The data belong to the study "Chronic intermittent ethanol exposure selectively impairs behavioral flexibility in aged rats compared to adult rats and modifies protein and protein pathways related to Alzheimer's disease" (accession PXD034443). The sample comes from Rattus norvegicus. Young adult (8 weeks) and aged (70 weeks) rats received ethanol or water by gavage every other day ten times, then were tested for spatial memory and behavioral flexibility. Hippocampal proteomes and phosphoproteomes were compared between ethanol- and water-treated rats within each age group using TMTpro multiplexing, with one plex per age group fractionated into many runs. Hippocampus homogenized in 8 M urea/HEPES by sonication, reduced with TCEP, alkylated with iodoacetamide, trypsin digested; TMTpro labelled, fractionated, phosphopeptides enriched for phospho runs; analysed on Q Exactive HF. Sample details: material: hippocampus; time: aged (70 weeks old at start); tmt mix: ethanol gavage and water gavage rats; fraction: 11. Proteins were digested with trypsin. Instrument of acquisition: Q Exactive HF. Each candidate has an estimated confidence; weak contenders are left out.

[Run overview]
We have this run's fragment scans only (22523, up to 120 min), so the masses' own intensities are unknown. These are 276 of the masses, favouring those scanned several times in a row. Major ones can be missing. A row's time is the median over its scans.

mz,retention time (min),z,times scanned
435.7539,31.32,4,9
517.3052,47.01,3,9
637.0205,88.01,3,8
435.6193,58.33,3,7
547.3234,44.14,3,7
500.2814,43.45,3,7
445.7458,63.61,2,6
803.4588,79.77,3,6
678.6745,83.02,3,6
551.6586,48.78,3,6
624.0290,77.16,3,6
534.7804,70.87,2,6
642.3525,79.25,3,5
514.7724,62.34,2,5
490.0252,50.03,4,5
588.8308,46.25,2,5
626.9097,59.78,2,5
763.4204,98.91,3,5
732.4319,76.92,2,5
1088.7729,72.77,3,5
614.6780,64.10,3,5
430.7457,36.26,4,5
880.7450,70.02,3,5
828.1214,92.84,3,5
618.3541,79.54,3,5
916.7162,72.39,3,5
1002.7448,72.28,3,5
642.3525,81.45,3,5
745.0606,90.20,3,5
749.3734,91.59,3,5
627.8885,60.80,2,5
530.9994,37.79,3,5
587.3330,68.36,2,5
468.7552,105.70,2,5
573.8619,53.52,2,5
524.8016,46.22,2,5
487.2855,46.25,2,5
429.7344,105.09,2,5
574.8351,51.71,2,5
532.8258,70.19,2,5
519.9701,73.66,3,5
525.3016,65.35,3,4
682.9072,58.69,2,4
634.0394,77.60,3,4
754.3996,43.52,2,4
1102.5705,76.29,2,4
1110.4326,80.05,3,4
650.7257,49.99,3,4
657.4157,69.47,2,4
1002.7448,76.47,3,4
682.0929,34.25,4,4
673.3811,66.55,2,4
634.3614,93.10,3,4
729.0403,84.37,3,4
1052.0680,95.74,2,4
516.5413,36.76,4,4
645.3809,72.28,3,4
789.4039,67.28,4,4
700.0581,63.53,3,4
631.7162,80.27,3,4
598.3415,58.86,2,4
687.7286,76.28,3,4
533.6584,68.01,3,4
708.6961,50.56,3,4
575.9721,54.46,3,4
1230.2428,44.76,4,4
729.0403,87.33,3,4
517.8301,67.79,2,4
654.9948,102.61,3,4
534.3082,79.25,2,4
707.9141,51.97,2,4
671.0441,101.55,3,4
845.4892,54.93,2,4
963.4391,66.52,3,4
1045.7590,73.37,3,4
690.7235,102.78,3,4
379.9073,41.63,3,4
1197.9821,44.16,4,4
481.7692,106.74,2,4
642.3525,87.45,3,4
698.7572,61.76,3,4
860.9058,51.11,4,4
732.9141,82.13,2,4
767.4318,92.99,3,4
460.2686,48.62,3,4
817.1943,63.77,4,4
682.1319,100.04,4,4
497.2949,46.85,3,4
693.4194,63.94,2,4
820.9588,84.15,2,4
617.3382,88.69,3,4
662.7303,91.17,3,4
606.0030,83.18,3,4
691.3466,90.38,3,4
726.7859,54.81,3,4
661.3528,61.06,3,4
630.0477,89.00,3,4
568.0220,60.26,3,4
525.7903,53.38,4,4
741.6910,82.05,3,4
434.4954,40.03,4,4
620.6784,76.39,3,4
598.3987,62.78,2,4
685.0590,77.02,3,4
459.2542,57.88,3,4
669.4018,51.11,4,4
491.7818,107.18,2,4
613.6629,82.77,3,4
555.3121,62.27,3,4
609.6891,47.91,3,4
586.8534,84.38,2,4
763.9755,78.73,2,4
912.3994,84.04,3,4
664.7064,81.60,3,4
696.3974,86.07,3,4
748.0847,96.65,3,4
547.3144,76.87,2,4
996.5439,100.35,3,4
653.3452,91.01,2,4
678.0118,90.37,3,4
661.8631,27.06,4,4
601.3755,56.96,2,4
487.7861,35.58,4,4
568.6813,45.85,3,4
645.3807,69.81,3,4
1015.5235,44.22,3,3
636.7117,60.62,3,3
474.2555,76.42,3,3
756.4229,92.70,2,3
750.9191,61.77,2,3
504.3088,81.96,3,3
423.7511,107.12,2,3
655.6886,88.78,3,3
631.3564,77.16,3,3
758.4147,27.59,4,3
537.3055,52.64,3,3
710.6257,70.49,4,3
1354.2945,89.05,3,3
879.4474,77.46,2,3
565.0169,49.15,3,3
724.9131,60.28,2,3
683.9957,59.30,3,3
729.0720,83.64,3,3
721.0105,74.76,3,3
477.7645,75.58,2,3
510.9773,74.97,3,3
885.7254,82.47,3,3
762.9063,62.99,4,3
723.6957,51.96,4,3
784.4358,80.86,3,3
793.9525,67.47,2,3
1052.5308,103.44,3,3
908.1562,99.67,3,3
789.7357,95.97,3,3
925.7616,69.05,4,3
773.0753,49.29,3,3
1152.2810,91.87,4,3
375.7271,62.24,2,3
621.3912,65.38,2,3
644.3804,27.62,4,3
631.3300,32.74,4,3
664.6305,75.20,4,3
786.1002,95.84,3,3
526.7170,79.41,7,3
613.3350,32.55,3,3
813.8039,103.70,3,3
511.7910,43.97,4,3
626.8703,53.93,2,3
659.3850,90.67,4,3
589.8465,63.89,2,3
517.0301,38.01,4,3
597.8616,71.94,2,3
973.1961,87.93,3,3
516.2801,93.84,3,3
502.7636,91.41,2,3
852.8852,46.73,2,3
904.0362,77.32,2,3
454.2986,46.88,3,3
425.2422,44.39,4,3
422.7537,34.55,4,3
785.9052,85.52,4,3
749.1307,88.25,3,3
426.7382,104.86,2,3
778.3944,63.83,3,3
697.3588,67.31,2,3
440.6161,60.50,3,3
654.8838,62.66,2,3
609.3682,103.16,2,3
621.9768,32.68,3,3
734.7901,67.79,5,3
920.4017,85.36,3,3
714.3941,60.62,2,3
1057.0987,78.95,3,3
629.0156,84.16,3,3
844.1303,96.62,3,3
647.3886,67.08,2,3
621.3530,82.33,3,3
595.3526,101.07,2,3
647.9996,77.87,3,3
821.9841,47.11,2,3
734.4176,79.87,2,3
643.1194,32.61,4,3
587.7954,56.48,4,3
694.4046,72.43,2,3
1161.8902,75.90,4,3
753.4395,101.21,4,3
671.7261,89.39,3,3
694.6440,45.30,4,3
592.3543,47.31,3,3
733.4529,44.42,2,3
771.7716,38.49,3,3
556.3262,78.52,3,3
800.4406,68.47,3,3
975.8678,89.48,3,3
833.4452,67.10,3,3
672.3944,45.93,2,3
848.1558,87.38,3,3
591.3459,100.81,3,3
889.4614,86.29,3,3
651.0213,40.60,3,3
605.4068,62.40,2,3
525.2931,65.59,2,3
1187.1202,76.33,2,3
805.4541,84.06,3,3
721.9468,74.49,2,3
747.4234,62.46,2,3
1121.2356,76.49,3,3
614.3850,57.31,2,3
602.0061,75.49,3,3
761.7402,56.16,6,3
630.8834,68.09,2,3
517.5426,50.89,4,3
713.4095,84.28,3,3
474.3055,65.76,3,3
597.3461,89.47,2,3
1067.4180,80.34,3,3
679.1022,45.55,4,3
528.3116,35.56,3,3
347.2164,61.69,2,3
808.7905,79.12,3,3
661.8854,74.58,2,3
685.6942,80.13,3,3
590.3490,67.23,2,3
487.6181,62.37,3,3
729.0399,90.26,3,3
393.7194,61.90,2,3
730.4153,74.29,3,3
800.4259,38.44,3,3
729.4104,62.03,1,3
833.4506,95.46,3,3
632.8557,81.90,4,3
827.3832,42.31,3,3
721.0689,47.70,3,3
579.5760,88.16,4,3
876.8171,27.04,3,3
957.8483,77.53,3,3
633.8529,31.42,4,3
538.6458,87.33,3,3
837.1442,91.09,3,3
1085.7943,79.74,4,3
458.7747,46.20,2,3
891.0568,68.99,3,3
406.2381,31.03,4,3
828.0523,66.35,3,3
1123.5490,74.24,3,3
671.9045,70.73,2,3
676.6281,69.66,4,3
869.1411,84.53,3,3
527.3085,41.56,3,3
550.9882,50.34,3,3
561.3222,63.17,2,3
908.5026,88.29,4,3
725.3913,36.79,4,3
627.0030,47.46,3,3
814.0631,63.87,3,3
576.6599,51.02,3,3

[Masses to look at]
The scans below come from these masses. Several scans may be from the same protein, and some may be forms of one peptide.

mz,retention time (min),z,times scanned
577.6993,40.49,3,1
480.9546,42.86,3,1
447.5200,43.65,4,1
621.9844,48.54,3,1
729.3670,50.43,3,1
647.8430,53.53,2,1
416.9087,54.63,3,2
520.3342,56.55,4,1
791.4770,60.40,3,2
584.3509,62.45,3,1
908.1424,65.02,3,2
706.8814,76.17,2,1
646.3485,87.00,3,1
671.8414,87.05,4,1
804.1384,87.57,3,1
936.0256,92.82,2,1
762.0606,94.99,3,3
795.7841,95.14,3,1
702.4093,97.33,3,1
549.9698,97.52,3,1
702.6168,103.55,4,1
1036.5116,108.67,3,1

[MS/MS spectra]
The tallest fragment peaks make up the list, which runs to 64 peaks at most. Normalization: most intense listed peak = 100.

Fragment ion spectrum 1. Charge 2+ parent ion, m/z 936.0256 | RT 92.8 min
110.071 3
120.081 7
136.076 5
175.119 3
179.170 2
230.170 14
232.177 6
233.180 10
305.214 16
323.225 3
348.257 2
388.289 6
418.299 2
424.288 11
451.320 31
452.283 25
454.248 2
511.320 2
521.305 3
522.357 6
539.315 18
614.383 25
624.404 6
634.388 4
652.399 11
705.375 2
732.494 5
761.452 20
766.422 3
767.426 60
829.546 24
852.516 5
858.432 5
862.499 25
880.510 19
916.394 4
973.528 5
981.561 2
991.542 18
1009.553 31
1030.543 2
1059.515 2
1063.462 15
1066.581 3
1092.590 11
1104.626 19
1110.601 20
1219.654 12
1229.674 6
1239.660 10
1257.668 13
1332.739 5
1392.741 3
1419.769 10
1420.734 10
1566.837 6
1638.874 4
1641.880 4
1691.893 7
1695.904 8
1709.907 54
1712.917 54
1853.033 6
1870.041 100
Possible sequences:
- (tmtpro)-FSIDIETFYK(tmtpro), 0.99
From: Phosphatidylinositol transfer protein, membrane-associated 2 (Pitpnm2, A0A8I6AUE0)
Assigned peaks:
767.426  b4
451.320  y1
1009.553  b6
862.499  y4
614.383  y2
452.283  b1
1110.601  b7
761.452  y3
1104.626  y6
880.510  b5
539.315  b2
991.542  y5
305.214  intact tag
1257.668  b8
1219.654  y7
652.399  b3
424.288  a1
1092.590  b7-H2O
1420.734  b9
1239.660  b8-H2O
1419.769  y9
120.081  F immonium
1229.674  a8
624.404  a3
973.528  y5-H2O
136.076  Y immonium
852.516  a5
1332.739  y8
634.388  b3-H2O
1392.741  a9
521.305  b2-H2O
981.561  a6
511.320  a2

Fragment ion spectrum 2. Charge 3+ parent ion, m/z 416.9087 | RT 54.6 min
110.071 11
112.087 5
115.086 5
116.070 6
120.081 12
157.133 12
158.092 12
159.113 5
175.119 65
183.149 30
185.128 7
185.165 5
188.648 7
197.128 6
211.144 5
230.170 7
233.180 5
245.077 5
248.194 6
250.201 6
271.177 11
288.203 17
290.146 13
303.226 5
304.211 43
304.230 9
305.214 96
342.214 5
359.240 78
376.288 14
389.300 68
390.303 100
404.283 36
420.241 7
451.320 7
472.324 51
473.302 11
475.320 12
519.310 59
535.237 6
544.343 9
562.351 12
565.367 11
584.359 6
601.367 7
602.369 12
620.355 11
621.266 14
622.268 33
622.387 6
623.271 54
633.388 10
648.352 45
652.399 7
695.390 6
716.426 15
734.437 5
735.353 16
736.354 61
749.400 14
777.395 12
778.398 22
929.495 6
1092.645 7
Possible sequences:
- (tmtpro)-VDEEIALR, 0.99
From: Serine/threonine-protein phosphatase 2B catalytic subunit beta isoform (Ppp3cb, P20651)
Assigned peaks:
305.214  intact tag
359.240  y3
175.119  y1
519.310  b2
472.324  y4
648.352  b3
404.283  b1
288.203  y2
749.400  a4
376.288  a1
777.395  b4
158.092  y1-NH3
620.355  a3
271.177  y2-NH3
601.367  y5
342.214  y3-NH3
112.087  R-NH3 immonium

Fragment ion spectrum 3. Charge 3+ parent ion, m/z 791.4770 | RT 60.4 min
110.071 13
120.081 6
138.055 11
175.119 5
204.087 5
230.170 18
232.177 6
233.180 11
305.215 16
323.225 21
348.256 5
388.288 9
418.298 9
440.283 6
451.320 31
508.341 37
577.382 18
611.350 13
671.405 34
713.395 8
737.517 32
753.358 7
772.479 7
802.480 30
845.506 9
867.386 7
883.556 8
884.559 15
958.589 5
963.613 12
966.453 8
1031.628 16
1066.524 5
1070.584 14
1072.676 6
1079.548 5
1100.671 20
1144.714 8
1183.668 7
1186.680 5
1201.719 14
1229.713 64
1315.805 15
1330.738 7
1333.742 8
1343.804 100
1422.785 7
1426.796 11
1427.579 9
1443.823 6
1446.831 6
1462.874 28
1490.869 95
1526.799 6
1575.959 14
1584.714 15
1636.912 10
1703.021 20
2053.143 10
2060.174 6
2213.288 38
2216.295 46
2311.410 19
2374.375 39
Possible sequences:
- (tmtpro)-K(tmtpro)PEHELFLVYGK(tmtpro), 0.99
From: Prolow-density lipoprotein receptor-related protein 1 (Lrp1, G3V928)
Assigned peaks:
1229.713  b5
508.341  y2
671.405  y3
737.517  b1
451.320  y1
1100.671  b4
305.215  intact tag
1201.719  a5
110.071  H immonium
963.613  b3
883.556  y5
753.358  int. PEHELF
1072.676  a4
120.081  F immonium

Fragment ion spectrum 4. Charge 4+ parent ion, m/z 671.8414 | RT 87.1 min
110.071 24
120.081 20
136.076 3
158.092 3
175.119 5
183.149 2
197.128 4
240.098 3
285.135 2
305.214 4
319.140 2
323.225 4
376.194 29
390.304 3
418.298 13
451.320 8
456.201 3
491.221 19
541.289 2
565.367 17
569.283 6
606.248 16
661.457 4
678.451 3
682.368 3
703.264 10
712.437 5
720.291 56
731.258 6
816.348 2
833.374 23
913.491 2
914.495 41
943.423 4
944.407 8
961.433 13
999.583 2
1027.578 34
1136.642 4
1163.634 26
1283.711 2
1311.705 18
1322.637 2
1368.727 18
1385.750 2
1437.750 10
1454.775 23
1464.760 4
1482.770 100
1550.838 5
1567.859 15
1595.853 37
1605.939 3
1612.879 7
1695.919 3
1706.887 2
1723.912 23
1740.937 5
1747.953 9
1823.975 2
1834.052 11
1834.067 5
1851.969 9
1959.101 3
Possible sequences:
- (tmtpro)-IFFSDIHFGNIQQINDDGSGR, 0.99
From: Prolow-density lipoprotein receptor-related protein 1 (Lrp1, G3V928)
Assigned peaks:
1482.770  b10
720.291  y7
914.495  b5
1595.853  b11
1027.578  b6
376.194  y4
110.071  H immonium
1454.775  a10
833.374  y8
1723.912  b12
120.081  F immonium
491.221  y5
1368.727  b9
1311.705  b8
565.367  b2
606.248  y6
1567.859  a11
418.298  b1
961.433  y9
703.264  y7-NH3
1851.969  b13
944.407  y9-NH3
712.437  b3
175.119  y1
943.423  y9-H2O
1464.760  b10-H2O
305.214  intact tag
1695.919  a12
158.092  y1-NH3
456.201  int. HFGN
390.304  a1
816.348  y8-NH3
1706.887  b12-NH3
285.135  int. HF
319.140  int. FGN
1283.711  a8
999.583  a6
1823.975  a13

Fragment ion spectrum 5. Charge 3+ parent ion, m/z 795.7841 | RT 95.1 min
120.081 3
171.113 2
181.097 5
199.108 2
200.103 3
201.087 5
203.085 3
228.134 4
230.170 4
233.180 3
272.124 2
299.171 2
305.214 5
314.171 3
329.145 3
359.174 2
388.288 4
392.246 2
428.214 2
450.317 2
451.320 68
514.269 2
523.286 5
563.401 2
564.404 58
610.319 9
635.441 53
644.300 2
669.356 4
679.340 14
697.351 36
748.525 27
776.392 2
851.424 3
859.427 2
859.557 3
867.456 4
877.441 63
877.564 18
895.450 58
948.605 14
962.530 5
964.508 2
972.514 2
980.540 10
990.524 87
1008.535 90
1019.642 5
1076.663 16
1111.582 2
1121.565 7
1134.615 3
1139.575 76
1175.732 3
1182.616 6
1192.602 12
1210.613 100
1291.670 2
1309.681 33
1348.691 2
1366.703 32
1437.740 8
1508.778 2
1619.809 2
Possible sequences:
- (tmtpro)-SMSSPTIMAVGAAELALK(tmtpro), 0.99
From: 3-oxoacyl-[acyl-carrier-protein] synthase, mitochondrial (Oxsm, G3V6R7)
Assigned peaks:
1210.613  b9
1008.535  b7
990.524  b7-H2O
1139.575  b8
451.320  y1
877.441  b6-H2O
564.404  y2
895.450  b6
635.441  y3
697.351  b4
1309.681  b10
1366.703  b11
748.525  y4
877.564  y5
1076.663  y8
679.340  b4-H2O
948.605  y6
1192.602  b9-H2O
980.540  a7
610.319  b3
1437.740  b12
1121.565  b8-H2O
1182.616  a9
201.087  int. AE
305.214  intact tag
1019.642  y7
181.097  int. PT-H2O
523.286  b2
228.134  int. AVG
867.456  a6
669.356  a4
329.145  int. GAAE
1175.732  y9
859.557  y5-H2O
314.171  int. AEL
200.103  int. GAA
203.085  int. MA
514.269  int. PTIMA
1508.778  b13
1111.582  a8
299.171  int. AVGA
171.113  int. AV
1348.691  b11-H2O
392.246  b1
1619.809  b14-H2O
776.392  b5-H2O
199.108  int. PT
272.124  int. SSP
359.174  int. MAVG
1291.670  b10-H2O

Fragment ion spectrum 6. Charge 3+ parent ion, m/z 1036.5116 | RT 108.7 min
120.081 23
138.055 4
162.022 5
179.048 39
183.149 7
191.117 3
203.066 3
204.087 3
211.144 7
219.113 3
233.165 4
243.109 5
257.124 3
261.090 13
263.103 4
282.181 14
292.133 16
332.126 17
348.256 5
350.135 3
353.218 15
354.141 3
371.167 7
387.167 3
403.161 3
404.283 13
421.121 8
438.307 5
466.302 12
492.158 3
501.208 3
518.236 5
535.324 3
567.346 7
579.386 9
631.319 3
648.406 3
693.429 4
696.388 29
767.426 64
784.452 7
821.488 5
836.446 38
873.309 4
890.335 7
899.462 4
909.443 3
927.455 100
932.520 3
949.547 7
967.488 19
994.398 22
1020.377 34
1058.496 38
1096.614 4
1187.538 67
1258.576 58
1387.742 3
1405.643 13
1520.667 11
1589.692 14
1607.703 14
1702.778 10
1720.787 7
Possible sequences:
- (tmtpro)-VYEAC(cam)MEAFDSLPLAALLNQQFLC(cam), 0.99
From: Serine/threonine-protein phosphatase 2B catalytic subunit beta isoform (Ppp3cb, P20651)
Assigned peaks:
927.455  b5
1187.538  b7
767.426  b4
1258.576  b8
179.048  y1
1058.496  b6
696.388  b3
120.081  F immonium
332.126  int. MEA
292.133  y2
353.218  int. PLAA
282.181  int. PLA
1607.703  b11
1589.692  b11-H2O
261.090  int. ME
1405.643  b9
404.283  b1
466.302  int. PLAAL
1520.667  b10
1702.778  b12-H2O
579.386  int. PLAALL
421.121  int. C(cam)ME
183.149  int. LP-CO
567.346  b2
1720.787  b12
211.144  int. LP
371.167  int. NQQ
243.109  int. NQ
518.236  int. NQQF
899.462  a5
263.103  int. FD
909.443  b5-H2O
191.117  int. AF-CO
350.135  int. FDS
219.113  int. AF
492.158  int. EAC(cam)M
1387.742  y12
203.066  int. DS
257.124  int. QQ

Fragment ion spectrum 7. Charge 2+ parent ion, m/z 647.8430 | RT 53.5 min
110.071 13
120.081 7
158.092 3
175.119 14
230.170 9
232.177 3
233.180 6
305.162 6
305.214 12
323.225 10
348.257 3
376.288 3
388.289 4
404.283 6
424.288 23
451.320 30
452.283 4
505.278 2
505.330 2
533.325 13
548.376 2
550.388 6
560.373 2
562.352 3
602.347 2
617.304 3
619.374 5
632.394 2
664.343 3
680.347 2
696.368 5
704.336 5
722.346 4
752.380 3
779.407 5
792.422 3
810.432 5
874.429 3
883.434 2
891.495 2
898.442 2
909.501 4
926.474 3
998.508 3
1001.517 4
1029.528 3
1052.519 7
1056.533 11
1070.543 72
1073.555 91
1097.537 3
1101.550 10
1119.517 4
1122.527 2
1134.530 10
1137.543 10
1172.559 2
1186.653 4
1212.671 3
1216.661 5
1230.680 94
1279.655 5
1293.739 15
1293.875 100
Possible sequences:
- (tmtpro)-FM(ox)SSTVFR, 0.90
From: Phosphatidylinositol 4-phosphate 5-kinase type-1 gamma (Pip5k1c, Q5I6B8)
Assigned peaks:
424.288  a1
175.119  y1
305.214  intact tag
120.081  F immonium
305.162  y2-NH3
810.432  b5-CH4SO
779.407  y7-CH4SO
696.368  y6
909.501  b6-CH4SO
452.283  b1
158.092  y1-NH3
874.429  b5
505.278  y4-NH3

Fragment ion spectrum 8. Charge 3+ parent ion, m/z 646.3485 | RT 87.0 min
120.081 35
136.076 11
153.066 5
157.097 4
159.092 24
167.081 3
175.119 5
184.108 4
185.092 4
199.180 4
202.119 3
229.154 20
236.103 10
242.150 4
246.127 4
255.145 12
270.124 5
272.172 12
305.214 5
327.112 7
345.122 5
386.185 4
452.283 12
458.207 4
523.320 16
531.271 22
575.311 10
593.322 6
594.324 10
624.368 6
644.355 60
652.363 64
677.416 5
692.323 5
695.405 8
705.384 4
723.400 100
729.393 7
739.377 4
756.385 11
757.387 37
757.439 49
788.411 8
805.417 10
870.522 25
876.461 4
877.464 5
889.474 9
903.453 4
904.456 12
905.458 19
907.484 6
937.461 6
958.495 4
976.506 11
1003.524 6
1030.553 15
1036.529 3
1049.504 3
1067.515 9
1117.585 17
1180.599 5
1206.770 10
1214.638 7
Possible sequences:
- (tmtpro)-FAEAPSC(cam)LIIQMPR, 0.99
From: Ubiquitin carboxyl-terminal hydrolase CYLD (Cyld, Q66H62)
Assigned peaks:
723.400  b4
652.363  b3
644.355  y5
757.439  y6
120.081  F immonium
870.522  y7
531.271  y4
1117.585  y9
523.320  b2
1030.553  y8
452.283  b1
255.145  y2-NH3
272.172  y2
889.474  b6-H2O
1067.515  b7
695.405  a4
327.112  int. PSC(cam)-H2O
1214.638  y10
907.484  b6
624.368  a3
175.119  y1
345.122  int. PSC(cam)
305.214  intact tag
1180.599  b8
157.097  int. PS-CO
185.092  int. PS
386.185  y3-NH3
458.207  int. PSC(cam)L
705.384  b4-H2O
242.150  int. IQ
167.081  int. PS-H2O
1049.504  b7-H2O

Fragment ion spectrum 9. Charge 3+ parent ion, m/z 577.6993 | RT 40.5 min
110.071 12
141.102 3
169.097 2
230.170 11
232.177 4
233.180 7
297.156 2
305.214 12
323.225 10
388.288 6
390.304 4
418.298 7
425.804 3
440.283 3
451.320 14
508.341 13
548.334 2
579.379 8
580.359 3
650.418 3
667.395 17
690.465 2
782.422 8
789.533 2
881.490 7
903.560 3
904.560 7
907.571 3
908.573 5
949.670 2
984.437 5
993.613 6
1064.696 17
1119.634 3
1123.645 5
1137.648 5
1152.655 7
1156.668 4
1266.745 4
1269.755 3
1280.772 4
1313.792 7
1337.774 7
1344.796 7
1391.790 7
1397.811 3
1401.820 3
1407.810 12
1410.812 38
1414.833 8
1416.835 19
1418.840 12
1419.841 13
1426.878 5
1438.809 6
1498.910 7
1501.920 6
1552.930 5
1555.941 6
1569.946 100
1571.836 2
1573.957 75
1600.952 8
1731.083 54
Possible sequences:
- (tmtpro)-IK(tmtpro)VDSEK(tmtpro), 0.90
From: Transcriptional regulator ATRX (Atrx, A0A8I6GFB1)
Assigned peaks:
1731.083  precursor
1064.696  b4
667.395  y3
451.320  y1
305.214  intact tag
782.422  y4
418.298  b1
1313.792  y6
881.490  y5
1280.772  b6
390.304  a1
425.804  b2 2+
580.359  y2
949.670  b3

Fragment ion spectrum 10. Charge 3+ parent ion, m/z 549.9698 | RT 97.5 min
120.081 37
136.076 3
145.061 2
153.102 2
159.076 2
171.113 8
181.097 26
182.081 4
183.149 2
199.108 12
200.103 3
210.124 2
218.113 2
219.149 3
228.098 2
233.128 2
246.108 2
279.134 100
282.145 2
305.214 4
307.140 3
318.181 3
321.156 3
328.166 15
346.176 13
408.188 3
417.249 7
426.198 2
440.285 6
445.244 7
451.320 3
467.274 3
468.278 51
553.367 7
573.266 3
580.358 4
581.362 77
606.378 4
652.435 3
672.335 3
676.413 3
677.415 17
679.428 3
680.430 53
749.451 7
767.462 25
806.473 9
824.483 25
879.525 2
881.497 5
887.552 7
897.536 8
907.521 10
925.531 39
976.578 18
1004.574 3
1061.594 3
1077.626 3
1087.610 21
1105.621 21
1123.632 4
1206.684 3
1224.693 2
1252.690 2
Possible sequences:
- (tmtpro)-YIVSGTPTFVPY, 0.99
From: Neuronal cell adhesion molecule (Nrcam, P97686)
Assigned peaks:
279.134  y2
581.362  b2
680.430  b3
468.278  b1
925.531  b6
120.081  F immonium
181.097  int. TP-H2O
767.462  b4
824.483  b5
1105.621  b8-H2O
328.166  int. PTF-H2O
346.176  int. PTF
199.108  int. TP
907.521  b6-H2O
806.473  b5-H2O
897.536  a6
171.113  int. TP-CO
749.451  b4-H2O
553.367  a2
445.244  int. PTFV
440.285  a1
305.214  intact tag
1123.632  b8
182.081  y1
652.435  a3
136.076  Y immonium
1004.574  b7-H2O
228.098  int. SGT-H2O
246.108  int. SGT
145.061  int. SG
1252.690  b9-H2O
159.076  int. GT

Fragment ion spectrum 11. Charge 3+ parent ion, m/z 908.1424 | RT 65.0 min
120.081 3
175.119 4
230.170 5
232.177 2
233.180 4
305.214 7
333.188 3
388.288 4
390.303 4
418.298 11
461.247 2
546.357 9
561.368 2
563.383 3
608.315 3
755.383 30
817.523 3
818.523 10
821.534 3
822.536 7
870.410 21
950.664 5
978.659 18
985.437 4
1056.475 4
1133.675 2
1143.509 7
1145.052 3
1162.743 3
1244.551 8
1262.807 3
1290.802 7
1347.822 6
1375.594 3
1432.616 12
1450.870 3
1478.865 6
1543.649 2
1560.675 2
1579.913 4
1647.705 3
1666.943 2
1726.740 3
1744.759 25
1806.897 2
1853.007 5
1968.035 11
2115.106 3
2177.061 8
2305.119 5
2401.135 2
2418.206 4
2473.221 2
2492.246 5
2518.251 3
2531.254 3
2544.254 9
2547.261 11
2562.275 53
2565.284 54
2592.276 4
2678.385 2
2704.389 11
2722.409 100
Possible sequences:
- (tmtpro)-LQK(tmtpro)PSQGMTSADDFFQGTR, 0.99
From: Dihydropyrimidinase-related protein 1 (Crmp1, Q62950)
Assigned peaks:
2722.409  precursor
755.383  y6
1744.759  y16
870.410  y7
978.659  b3
1432.616  y13
1968.035  b13
418.298  b1
546.357  b2
1244.551  y11
2177.061  y17
305.214  intact tag
1143.509  y10
1290.802  b6
1347.822  b7
1478.865  b8
2305.119  y18
950.664  a3
1853.007  b12
175.119  y1
1056.475  y9
1579.913  b9
985.437  y8
390.303  a1
1162.743  b5
120.081  F immonium
1375.594  y12
2115.106  b14
2531.254  b18-NH3
1450.870  a8
1262.807  a6
333.188  y3
608.315  y5
1726.740  y16-H2O
1647.705  y15
461.247  y4
1543.649  y14-NH3
1560.675  y14
1666.943  b10
561.368  int. QK(tmtpro)

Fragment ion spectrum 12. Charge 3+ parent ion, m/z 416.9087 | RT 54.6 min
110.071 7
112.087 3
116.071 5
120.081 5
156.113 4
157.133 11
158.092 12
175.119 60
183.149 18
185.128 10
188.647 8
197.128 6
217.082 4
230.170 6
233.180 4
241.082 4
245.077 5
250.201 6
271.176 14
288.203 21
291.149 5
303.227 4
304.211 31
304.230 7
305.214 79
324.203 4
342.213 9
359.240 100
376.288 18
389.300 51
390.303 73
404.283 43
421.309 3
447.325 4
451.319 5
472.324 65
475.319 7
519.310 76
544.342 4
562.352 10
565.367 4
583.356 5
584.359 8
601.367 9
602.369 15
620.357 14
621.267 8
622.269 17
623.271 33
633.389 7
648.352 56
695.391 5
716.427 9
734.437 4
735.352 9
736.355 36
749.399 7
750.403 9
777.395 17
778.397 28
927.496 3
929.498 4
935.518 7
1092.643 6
Same precursor as scan 2 and at about the same time. The peaks in common include that scan's b2, b3, b4, y1, y2, y3, y4 and y5.
Possible sequences:
- (tmtpro)-VDEEIALR, 0.99
From: Serine/threonine-protein phosphatase 2B catalytic subunit beta isoform (Ppp3cb, P20651)
Assigned peaks:
359.240  y3
305.214  intact tag
519.310  b2
472.324  y4
175.119  y1
648.352  b3
404.283  b1
288.203  y2
376.288  a1
777.395  b4
620.357  a3
271.176  y2-NH3
158.092  y1-NH3
157.133  int. IA-CO
185.128  int. IA
601.367  y5
342.213  y3-NH3
749.399  a4
583.356  y5-H2O
245.077  int. DE
217.082  int. DE-CO
112.087  R-NH3 immonium

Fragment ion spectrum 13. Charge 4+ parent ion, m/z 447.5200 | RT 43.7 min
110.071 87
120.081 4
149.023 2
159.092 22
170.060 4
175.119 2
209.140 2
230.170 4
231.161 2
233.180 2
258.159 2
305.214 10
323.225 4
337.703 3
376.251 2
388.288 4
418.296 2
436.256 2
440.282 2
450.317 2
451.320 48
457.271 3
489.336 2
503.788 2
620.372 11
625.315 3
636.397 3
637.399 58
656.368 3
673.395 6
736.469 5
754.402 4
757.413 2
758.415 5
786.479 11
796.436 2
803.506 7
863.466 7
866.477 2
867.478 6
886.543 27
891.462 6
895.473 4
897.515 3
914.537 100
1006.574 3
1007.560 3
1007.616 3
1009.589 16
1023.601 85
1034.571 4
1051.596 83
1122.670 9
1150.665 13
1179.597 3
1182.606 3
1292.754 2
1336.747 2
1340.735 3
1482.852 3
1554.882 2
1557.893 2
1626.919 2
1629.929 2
Possible sequences:
- (tmtpro)-RPDLQHVWK(tmtpro), 0.99
From: Poly [ADP-ribose] polymerase (Parp3, A0A8I5ZLL0)
Assigned peaks:
914.537  b5
110.071  H immonium
1023.601  a6
1051.596  b6
637.399  y2
451.320  y1
886.543  a5
159.092  W immonium
1150.665  b7
620.372  y2-NH3
786.479  b4
305.214  intact tag
1122.670  a7
673.395  b3
736.469  y3
1034.571  b6-NH3
897.515  b5-NH3
656.368  b3-NH3
231.161  b1 2+
1336.747  b8

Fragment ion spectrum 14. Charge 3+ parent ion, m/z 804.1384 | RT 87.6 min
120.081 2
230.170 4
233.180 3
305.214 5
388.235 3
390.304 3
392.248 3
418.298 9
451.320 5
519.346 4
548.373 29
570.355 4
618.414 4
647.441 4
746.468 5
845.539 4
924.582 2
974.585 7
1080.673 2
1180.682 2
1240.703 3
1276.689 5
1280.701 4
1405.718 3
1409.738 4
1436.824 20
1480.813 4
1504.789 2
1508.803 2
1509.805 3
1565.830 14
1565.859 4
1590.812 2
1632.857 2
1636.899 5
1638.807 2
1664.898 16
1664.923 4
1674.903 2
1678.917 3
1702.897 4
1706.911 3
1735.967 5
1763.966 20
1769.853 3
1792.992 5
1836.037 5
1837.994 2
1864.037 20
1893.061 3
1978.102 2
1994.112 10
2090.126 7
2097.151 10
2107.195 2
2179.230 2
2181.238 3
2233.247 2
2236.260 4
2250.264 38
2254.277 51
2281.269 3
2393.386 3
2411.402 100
Possible sequences: no confident match

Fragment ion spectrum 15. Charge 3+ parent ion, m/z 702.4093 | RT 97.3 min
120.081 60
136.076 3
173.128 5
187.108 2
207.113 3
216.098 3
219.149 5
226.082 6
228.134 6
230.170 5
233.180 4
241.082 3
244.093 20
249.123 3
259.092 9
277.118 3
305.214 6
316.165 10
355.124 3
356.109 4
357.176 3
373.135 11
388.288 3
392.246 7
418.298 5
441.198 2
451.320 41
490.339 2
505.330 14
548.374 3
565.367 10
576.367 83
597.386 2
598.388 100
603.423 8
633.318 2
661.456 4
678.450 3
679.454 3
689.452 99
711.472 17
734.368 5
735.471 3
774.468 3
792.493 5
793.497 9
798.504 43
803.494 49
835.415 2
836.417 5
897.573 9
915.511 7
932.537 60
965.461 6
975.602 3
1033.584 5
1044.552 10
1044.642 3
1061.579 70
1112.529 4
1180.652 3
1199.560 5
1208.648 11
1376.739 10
Possible sequences:
- (tmtpro)-SLAINEEFVSIFK(tmtpro), 0.99
From: Conserved oligomeric Golgi complex subunit 6 (Cog6, Q68FP9)
Assigned peaks:
598.388  y2
689.452  b4
576.367  b3
1061.579  b7
120.081  F immonium
932.537  b6
803.494  b5
798.504  y4
451.320  y1
244.093  int. NE
711.472  y3
505.330  b2
373.135  int. NEE
1208.648  b8
1376.739  b10-H2O
1044.552  b7-NH3
259.092  int. EE
897.573  y5
915.511  b6-NH3
392.246  b1
228.134  int. IN
226.082  int. NE-H2O
305.214  intact tag
1033.584  a7
661.456  a4
241.082  int. EE-H2O
357.176  int. INE
216.098  int. NE-CO
548.374  a3
355.124  int. NEE-H2O
277.118  int. EF
249.123  int. EF-CO
1044.642  y6
1180.652  a8
187.108  int. VS
Further peaks fit a co-eluting peptide: (tmtpro)-LFIGGLSFETTEESLR/3 at m/z 701.71, with b2 565.367, y5 633.318, b3 678.450, y6 734.368, b4 735.471, b5 792.493, y7 835.415

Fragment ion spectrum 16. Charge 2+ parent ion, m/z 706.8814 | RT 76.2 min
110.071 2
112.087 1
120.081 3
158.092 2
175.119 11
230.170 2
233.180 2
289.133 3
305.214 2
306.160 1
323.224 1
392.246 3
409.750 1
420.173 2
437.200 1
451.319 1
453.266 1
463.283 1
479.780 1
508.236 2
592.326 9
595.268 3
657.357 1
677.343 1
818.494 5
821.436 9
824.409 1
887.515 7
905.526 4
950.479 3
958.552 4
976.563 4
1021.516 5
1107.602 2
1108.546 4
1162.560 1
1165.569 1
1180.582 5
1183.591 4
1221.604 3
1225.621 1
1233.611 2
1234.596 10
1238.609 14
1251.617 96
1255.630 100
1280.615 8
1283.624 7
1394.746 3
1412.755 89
Possible sequences: not identified

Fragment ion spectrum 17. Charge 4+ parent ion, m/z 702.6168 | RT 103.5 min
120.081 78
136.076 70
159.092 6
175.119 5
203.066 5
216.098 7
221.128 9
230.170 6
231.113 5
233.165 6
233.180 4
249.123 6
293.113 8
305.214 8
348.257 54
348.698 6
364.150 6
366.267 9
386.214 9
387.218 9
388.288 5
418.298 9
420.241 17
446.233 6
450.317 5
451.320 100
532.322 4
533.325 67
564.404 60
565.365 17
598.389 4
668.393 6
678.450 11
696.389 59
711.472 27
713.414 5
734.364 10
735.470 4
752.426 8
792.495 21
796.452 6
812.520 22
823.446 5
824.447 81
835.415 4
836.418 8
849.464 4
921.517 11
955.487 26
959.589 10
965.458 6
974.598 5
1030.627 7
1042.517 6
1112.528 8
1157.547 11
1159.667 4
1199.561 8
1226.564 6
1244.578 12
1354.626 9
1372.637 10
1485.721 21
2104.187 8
Possible sequences:
- (tmtpro)-DLYQMSDSQLYEAFTFLK(tmtpro), 0.99
From: Dihydropyrimidinase-related protein 1 (Crmp1, Q62950)
Assigned peaks:
451.320  y1
824.447  b4
120.081  F immonium
136.076  Y immonium
533.325  b2
564.404  y2
696.389  b3
711.472  y3
955.487  b5
812.520  y4
1485.721  b10
420.241  b1
1244.578  b8
1157.547  b7
959.589  y5
1372.637  b9
1354.626  b9-H2O
221.128  int. FT-CO
293.113  int. YE
305.214  intact tag
1030.627  y6
216.098  int. SQ
1042.517  b6
249.123  int. FT
668.393  a3
1226.564  b8-H2O
796.452  a4
364.150  int. YEA
203.066  int. SD
231.113  int. FT-H2O
1159.667  y7

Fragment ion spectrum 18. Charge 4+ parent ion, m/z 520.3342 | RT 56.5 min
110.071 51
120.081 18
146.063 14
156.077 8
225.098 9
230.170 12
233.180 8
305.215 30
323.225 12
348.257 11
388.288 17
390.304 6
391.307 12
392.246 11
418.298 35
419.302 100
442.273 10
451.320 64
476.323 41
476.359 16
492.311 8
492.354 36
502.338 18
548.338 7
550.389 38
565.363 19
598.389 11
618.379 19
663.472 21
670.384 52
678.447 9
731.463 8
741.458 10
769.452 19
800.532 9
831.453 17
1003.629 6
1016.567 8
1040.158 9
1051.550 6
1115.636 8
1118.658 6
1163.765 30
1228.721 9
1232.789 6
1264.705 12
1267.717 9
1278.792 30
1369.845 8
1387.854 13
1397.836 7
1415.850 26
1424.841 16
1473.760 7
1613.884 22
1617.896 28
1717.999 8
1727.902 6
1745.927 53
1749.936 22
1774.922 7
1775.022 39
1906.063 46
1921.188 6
Possible sequences:
- (tmtpro)-VDVLK(tmtpro)N(deam)HLVK(tmtpro), 0.99
From: Serine/threonine-protein phosphatase 2B catalytic subunit beta isoform (Ppp3cb, P20651)
Assigned peaks:
451.320  y1
110.071  H immonium
550.389  y2
305.215  intact tag
1163.765  b5
1278.792  b6
1415.850  b7
663.472  y3
618.379  b3
1387.854  a7
800.532  y4
731.463  b4
1397.836  b7-H2O

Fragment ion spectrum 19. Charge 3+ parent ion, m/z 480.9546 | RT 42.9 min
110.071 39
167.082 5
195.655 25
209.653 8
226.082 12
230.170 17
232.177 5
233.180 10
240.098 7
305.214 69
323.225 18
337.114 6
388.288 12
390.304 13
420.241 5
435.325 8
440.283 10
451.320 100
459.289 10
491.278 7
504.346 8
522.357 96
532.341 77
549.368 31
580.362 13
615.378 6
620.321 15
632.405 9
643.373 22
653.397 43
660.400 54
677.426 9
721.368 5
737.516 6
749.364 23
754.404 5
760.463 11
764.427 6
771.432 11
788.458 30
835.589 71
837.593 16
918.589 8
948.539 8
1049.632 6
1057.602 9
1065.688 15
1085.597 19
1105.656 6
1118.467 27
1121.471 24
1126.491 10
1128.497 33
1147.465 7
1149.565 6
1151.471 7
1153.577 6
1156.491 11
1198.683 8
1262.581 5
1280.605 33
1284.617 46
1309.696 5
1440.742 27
Possible sequences:
- (tmtpro)-LNQQMAK(tmtpro), 0.99
From: Signal recognition particle subunit SRP54 (Srp54, Q6AYB5)
Assigned peaks:
451.320  y1
522.357  y2
532.341  b2
305.214  intact tag
660.400  b3
653.397  y3
788.458  b4
643.373  b3-NH3
390.304  a1
760.463  a4
771.432  b4-NH3
632.405  a3
504.346  a2
764.427  y4-NH3

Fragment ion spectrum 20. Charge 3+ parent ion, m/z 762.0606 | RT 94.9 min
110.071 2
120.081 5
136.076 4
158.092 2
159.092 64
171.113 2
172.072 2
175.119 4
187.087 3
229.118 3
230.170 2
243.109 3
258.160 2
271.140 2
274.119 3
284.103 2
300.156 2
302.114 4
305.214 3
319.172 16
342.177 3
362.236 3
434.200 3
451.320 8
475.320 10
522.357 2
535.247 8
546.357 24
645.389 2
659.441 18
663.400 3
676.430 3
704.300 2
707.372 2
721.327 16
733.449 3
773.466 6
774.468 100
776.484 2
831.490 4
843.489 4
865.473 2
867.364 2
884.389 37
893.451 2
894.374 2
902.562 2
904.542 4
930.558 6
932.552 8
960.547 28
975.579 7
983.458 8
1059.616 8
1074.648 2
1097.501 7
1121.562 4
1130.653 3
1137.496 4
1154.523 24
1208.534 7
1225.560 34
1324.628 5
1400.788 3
Possible sequences:
- (tmtpro)-GIAIDWVAGNVYWTDSGR, 0.99
From: Prolow-density lipoprotein receptor-related protein 1 (Lrp1, G3V928)
Assigned peaks:
774.468  b5
159.092  W immonium
884.389  y7
1225.560  y11
960.547  b6
1154.523  y10
546.357  b3
659.441  b4
721.327  y6
319.172  y3
475.320  b2
1059.616  b7
535.247  y5
932.552  a6
983.458  y8
1097.501  y9
1208.534  y11-NH3
1324.628  y12
1137.496  y10-NH3
302.114  int. DW
175.119  y1
136.076  Y immonium
434.200  y4
229.118  int. ID
274.119  int. DW-CO
1130.653  b8
362.236  b1
1400.788  b11
243.109  int. AGN
305.214  intact tag
342.177  int. VAGN
172.072  int. GN
300.156  int. AID
704.300  y6-NH3
271.140  int. GNV
158.092  y1-NH3
171.113  int. VA
867.364  y7-NH3
Further peaks fit a co-eluting peptide: (tmtpro)-LEC(cam)WIDPLSMGPQK(tmtpro)/3 at m/z 761.41, with y1 451.320, y3 676.430, b3 707.372, y4 733.449, b4 893.451, b6 1121.562

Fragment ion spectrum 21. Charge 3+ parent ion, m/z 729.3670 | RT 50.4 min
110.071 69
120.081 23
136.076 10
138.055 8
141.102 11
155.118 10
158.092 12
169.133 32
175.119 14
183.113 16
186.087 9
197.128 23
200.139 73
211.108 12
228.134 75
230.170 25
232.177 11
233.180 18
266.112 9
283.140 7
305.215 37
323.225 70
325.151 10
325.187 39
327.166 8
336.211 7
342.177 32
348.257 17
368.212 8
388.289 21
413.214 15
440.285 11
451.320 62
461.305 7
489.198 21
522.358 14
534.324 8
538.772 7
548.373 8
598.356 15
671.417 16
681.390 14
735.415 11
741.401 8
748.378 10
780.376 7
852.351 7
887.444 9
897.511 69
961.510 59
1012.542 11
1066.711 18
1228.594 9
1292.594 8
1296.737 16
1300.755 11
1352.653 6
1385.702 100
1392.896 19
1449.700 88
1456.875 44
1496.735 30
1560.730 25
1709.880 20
Possible sequences:
- NLNAPVQPFEDPEHM(ox)K(tmtpro), 0.99
From: Prolow-density lipoprotein receptor-related protein 1 (Lrp1, G3V928)
Assigned peaks:
1385.702  y9-CH4SO
1449.700  y9
228.134  b2
200.139  a2
110.071  H immonium
897.511  y5-CH4SO
451.320  y1
961.510  y5
325.187  int. PVQ
305.215  intact tag
342.177  b3
169.133  int. PV-CO
1560.730  y10-NH3
197.128  int. PV
120.081  F immonium
489.198  int. PFED
1709.880  y12-CH4SO
671.417  y3-CH4SO
413.214  b4
598.356  y2
158.092  int. NA-CO
211.108  b2-NH3
735.415  y3
1012.542  y6-CH4SO
325.151  b3-NH3
186.087  int. NA
887.444  y12 2+
368.212  y3 2+
780.376  y10-H2O 2+
336.211  y3-CH4SO 2+
283.140  int. NAP
538.772  y6 2+
1352.653  y8

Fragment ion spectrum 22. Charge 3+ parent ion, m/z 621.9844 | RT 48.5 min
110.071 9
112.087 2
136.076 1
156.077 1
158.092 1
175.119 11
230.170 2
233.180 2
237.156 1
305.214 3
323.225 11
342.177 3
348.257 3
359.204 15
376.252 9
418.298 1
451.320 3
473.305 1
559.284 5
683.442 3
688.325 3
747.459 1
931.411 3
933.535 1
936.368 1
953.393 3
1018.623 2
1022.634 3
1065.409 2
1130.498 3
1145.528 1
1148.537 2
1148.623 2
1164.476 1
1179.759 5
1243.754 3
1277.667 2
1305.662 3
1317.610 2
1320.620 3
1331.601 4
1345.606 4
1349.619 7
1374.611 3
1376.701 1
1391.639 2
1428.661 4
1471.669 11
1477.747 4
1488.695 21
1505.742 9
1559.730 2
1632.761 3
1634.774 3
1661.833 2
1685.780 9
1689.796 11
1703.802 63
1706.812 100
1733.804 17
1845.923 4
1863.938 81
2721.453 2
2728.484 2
Possible sequences:
- (tmtpro)-APPLVENEEAEPSR, carrying a sodium ion in place of a proton (+21.982 Da) at an undetermined site, 0.90
From: PDZ domain-containing protein GIPC1 (Gipc1, Q9Z254)
Assigned peaks:
1863.938  precursor
1488.695  y13
359.204  y3
1471.669  y13-NH3
175.119  y1
376.252  b1
1505.742  b11
559.284  y5
1477.747  a11
305.214  intact tag
342.177  y3-NH3
683.442  b4
1374.611  y12-NH3
1305.662  b9
688.325  y6
931.411  y8
348.257  a1
112.087  R-NH3 immonium
1391.639  y12
1277.667  a9
1065.409  y9-NH3
1164.476  y10-NH3
933.535  b6
1376.701  b10
158.092  y1-NH3
473.305  b2

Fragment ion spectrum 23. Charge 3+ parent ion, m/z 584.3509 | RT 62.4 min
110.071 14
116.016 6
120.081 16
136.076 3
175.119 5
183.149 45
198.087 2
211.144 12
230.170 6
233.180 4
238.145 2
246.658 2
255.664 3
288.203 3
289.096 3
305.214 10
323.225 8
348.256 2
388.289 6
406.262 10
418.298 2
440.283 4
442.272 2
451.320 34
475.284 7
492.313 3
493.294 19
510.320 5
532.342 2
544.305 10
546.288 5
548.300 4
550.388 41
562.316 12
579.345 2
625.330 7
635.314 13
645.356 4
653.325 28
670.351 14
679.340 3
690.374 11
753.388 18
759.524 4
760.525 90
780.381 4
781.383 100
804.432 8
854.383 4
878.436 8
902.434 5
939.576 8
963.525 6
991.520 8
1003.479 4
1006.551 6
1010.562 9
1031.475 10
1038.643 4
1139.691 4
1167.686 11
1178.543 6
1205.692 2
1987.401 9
Possible sequences:
- (tmtpro)-TSC(cam)QPIPIVK(tmtpro), 0.99
From: Metabotropic glutamate receptor 4 (Grm4, P31423)
Assigned peaks:
781.383  b4
760.525  y4
183.149  int. PI-CO
550.388  y2
451.320  y1
653.325  b3
493.294  b2
753.388  a4
635.314  b3-H2O
211.144  int. PI
305.214  intact tag
406.262  b1
878.436  b5
991.520  b6
625.330  a3
475.284  b2-H2O
963.525  a6
289.096  int. C(cam)Q

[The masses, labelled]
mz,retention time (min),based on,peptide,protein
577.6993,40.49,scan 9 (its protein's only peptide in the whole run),(tmtpro)-IK(tmtpro)VDSEK(tmtpro),Atrx (rests on one peptide)
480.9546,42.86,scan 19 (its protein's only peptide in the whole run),(tmtpro)-LNQQMAK(tmtpro),Srp54 (rests on one peptide)
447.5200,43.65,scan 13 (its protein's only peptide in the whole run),(tmtpro)-RPDLQHVWK(tmtpro),Parp3 (rests on one peptide)
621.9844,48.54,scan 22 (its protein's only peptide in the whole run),"(tmtpro)-APPLVENEEAEPSR and a sodium ion in place of a proton (+21.982 Da), position not fixed by the fragments",Gipc1 (rests on one peptide)
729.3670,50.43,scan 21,NLNAPVQPFEDPEHM(ox)K(tmtpro),Lrp1
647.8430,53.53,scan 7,(tmtpro)-FM(ox)SSTVFR,Pip5k1c
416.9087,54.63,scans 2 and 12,(tmtpro)-VDEEIALR,Ppp3cb
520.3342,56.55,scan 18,(tmtpro)-VDVLK(tmtpro)N(deam)HLVK(tmtpro),Ppp3cb
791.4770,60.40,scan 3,(tmtpro)-K(tmtpro)PEHELFLVYGK(tmtpro),Lrp1
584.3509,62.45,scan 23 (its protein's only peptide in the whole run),(tmtpro)-TSC(cam)QPIPIVK(tmtpro),Grm4 (rests on one peptide)
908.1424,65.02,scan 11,(tmtpro)-LQK(tmtpro)PSQGMTSADDFFQGTR,Crmp1
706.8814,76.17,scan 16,unlabelled,-
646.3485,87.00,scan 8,(tmtpro)-FAEAPSC(cam)LIIQMPR,Cyld
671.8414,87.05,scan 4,(tmtpro)-IFFSDIHFGNIQQINDDGSGR,Lrp1
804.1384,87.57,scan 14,unlabelled,-
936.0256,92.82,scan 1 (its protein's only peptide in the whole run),(tmtpro)-FSIDIETFYK(tmtpro),Pitpnm2 (rests on one peptide)
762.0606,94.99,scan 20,(tmtpro)-GIAIDWVAGNVYWTDSGR,Lrp1
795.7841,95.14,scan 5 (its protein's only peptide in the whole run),(tmtpro)-SMSSPTIMAVGAAELALK(tmtpro),Oxsm (rests on one peptide)
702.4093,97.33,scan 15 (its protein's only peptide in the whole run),(tmtpro)-SLAINEEFVSIFK(tmtpro),Cog6 (rests on one peptide)
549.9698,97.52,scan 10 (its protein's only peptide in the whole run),(tmtpro)-YIVSGTPTFVPY,Nrcam (rests on one peptide)
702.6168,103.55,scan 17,(tmtpro)-DLYQMSDSQLYEAFTFLK(tmtpro),Crmp1
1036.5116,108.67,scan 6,(tmtpro)-VYEAC(cam)MEAFDSLPLAALLNQQFLC(cam),Ppp3cb

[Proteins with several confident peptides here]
- Scans 2, 6, 12 and 18: 3 peptides of Serine/threonine-protein phosphatase 2B catalytic subunit beta isoform (Ppp3cb, P20651). These scans cover residues 52-61, 65-72 and 183-206 of its 525 residues.
- Scans 3, 4, 20 and 21: 4 peptides of Prolow-density lipoprotein receptor-related protein 1 (Lrp1, G3V928). These scans cover residues 522-533, 2220-2235, 2256-2276 and 3963-3980 of its 4545 residues.
- Scans 11 and 17: 2 peptides of Dihydropyrimidinase-related protein 1 (Crmp1, Q62950). These scans cover residues 76-94 and 172-189 of its 572 residues.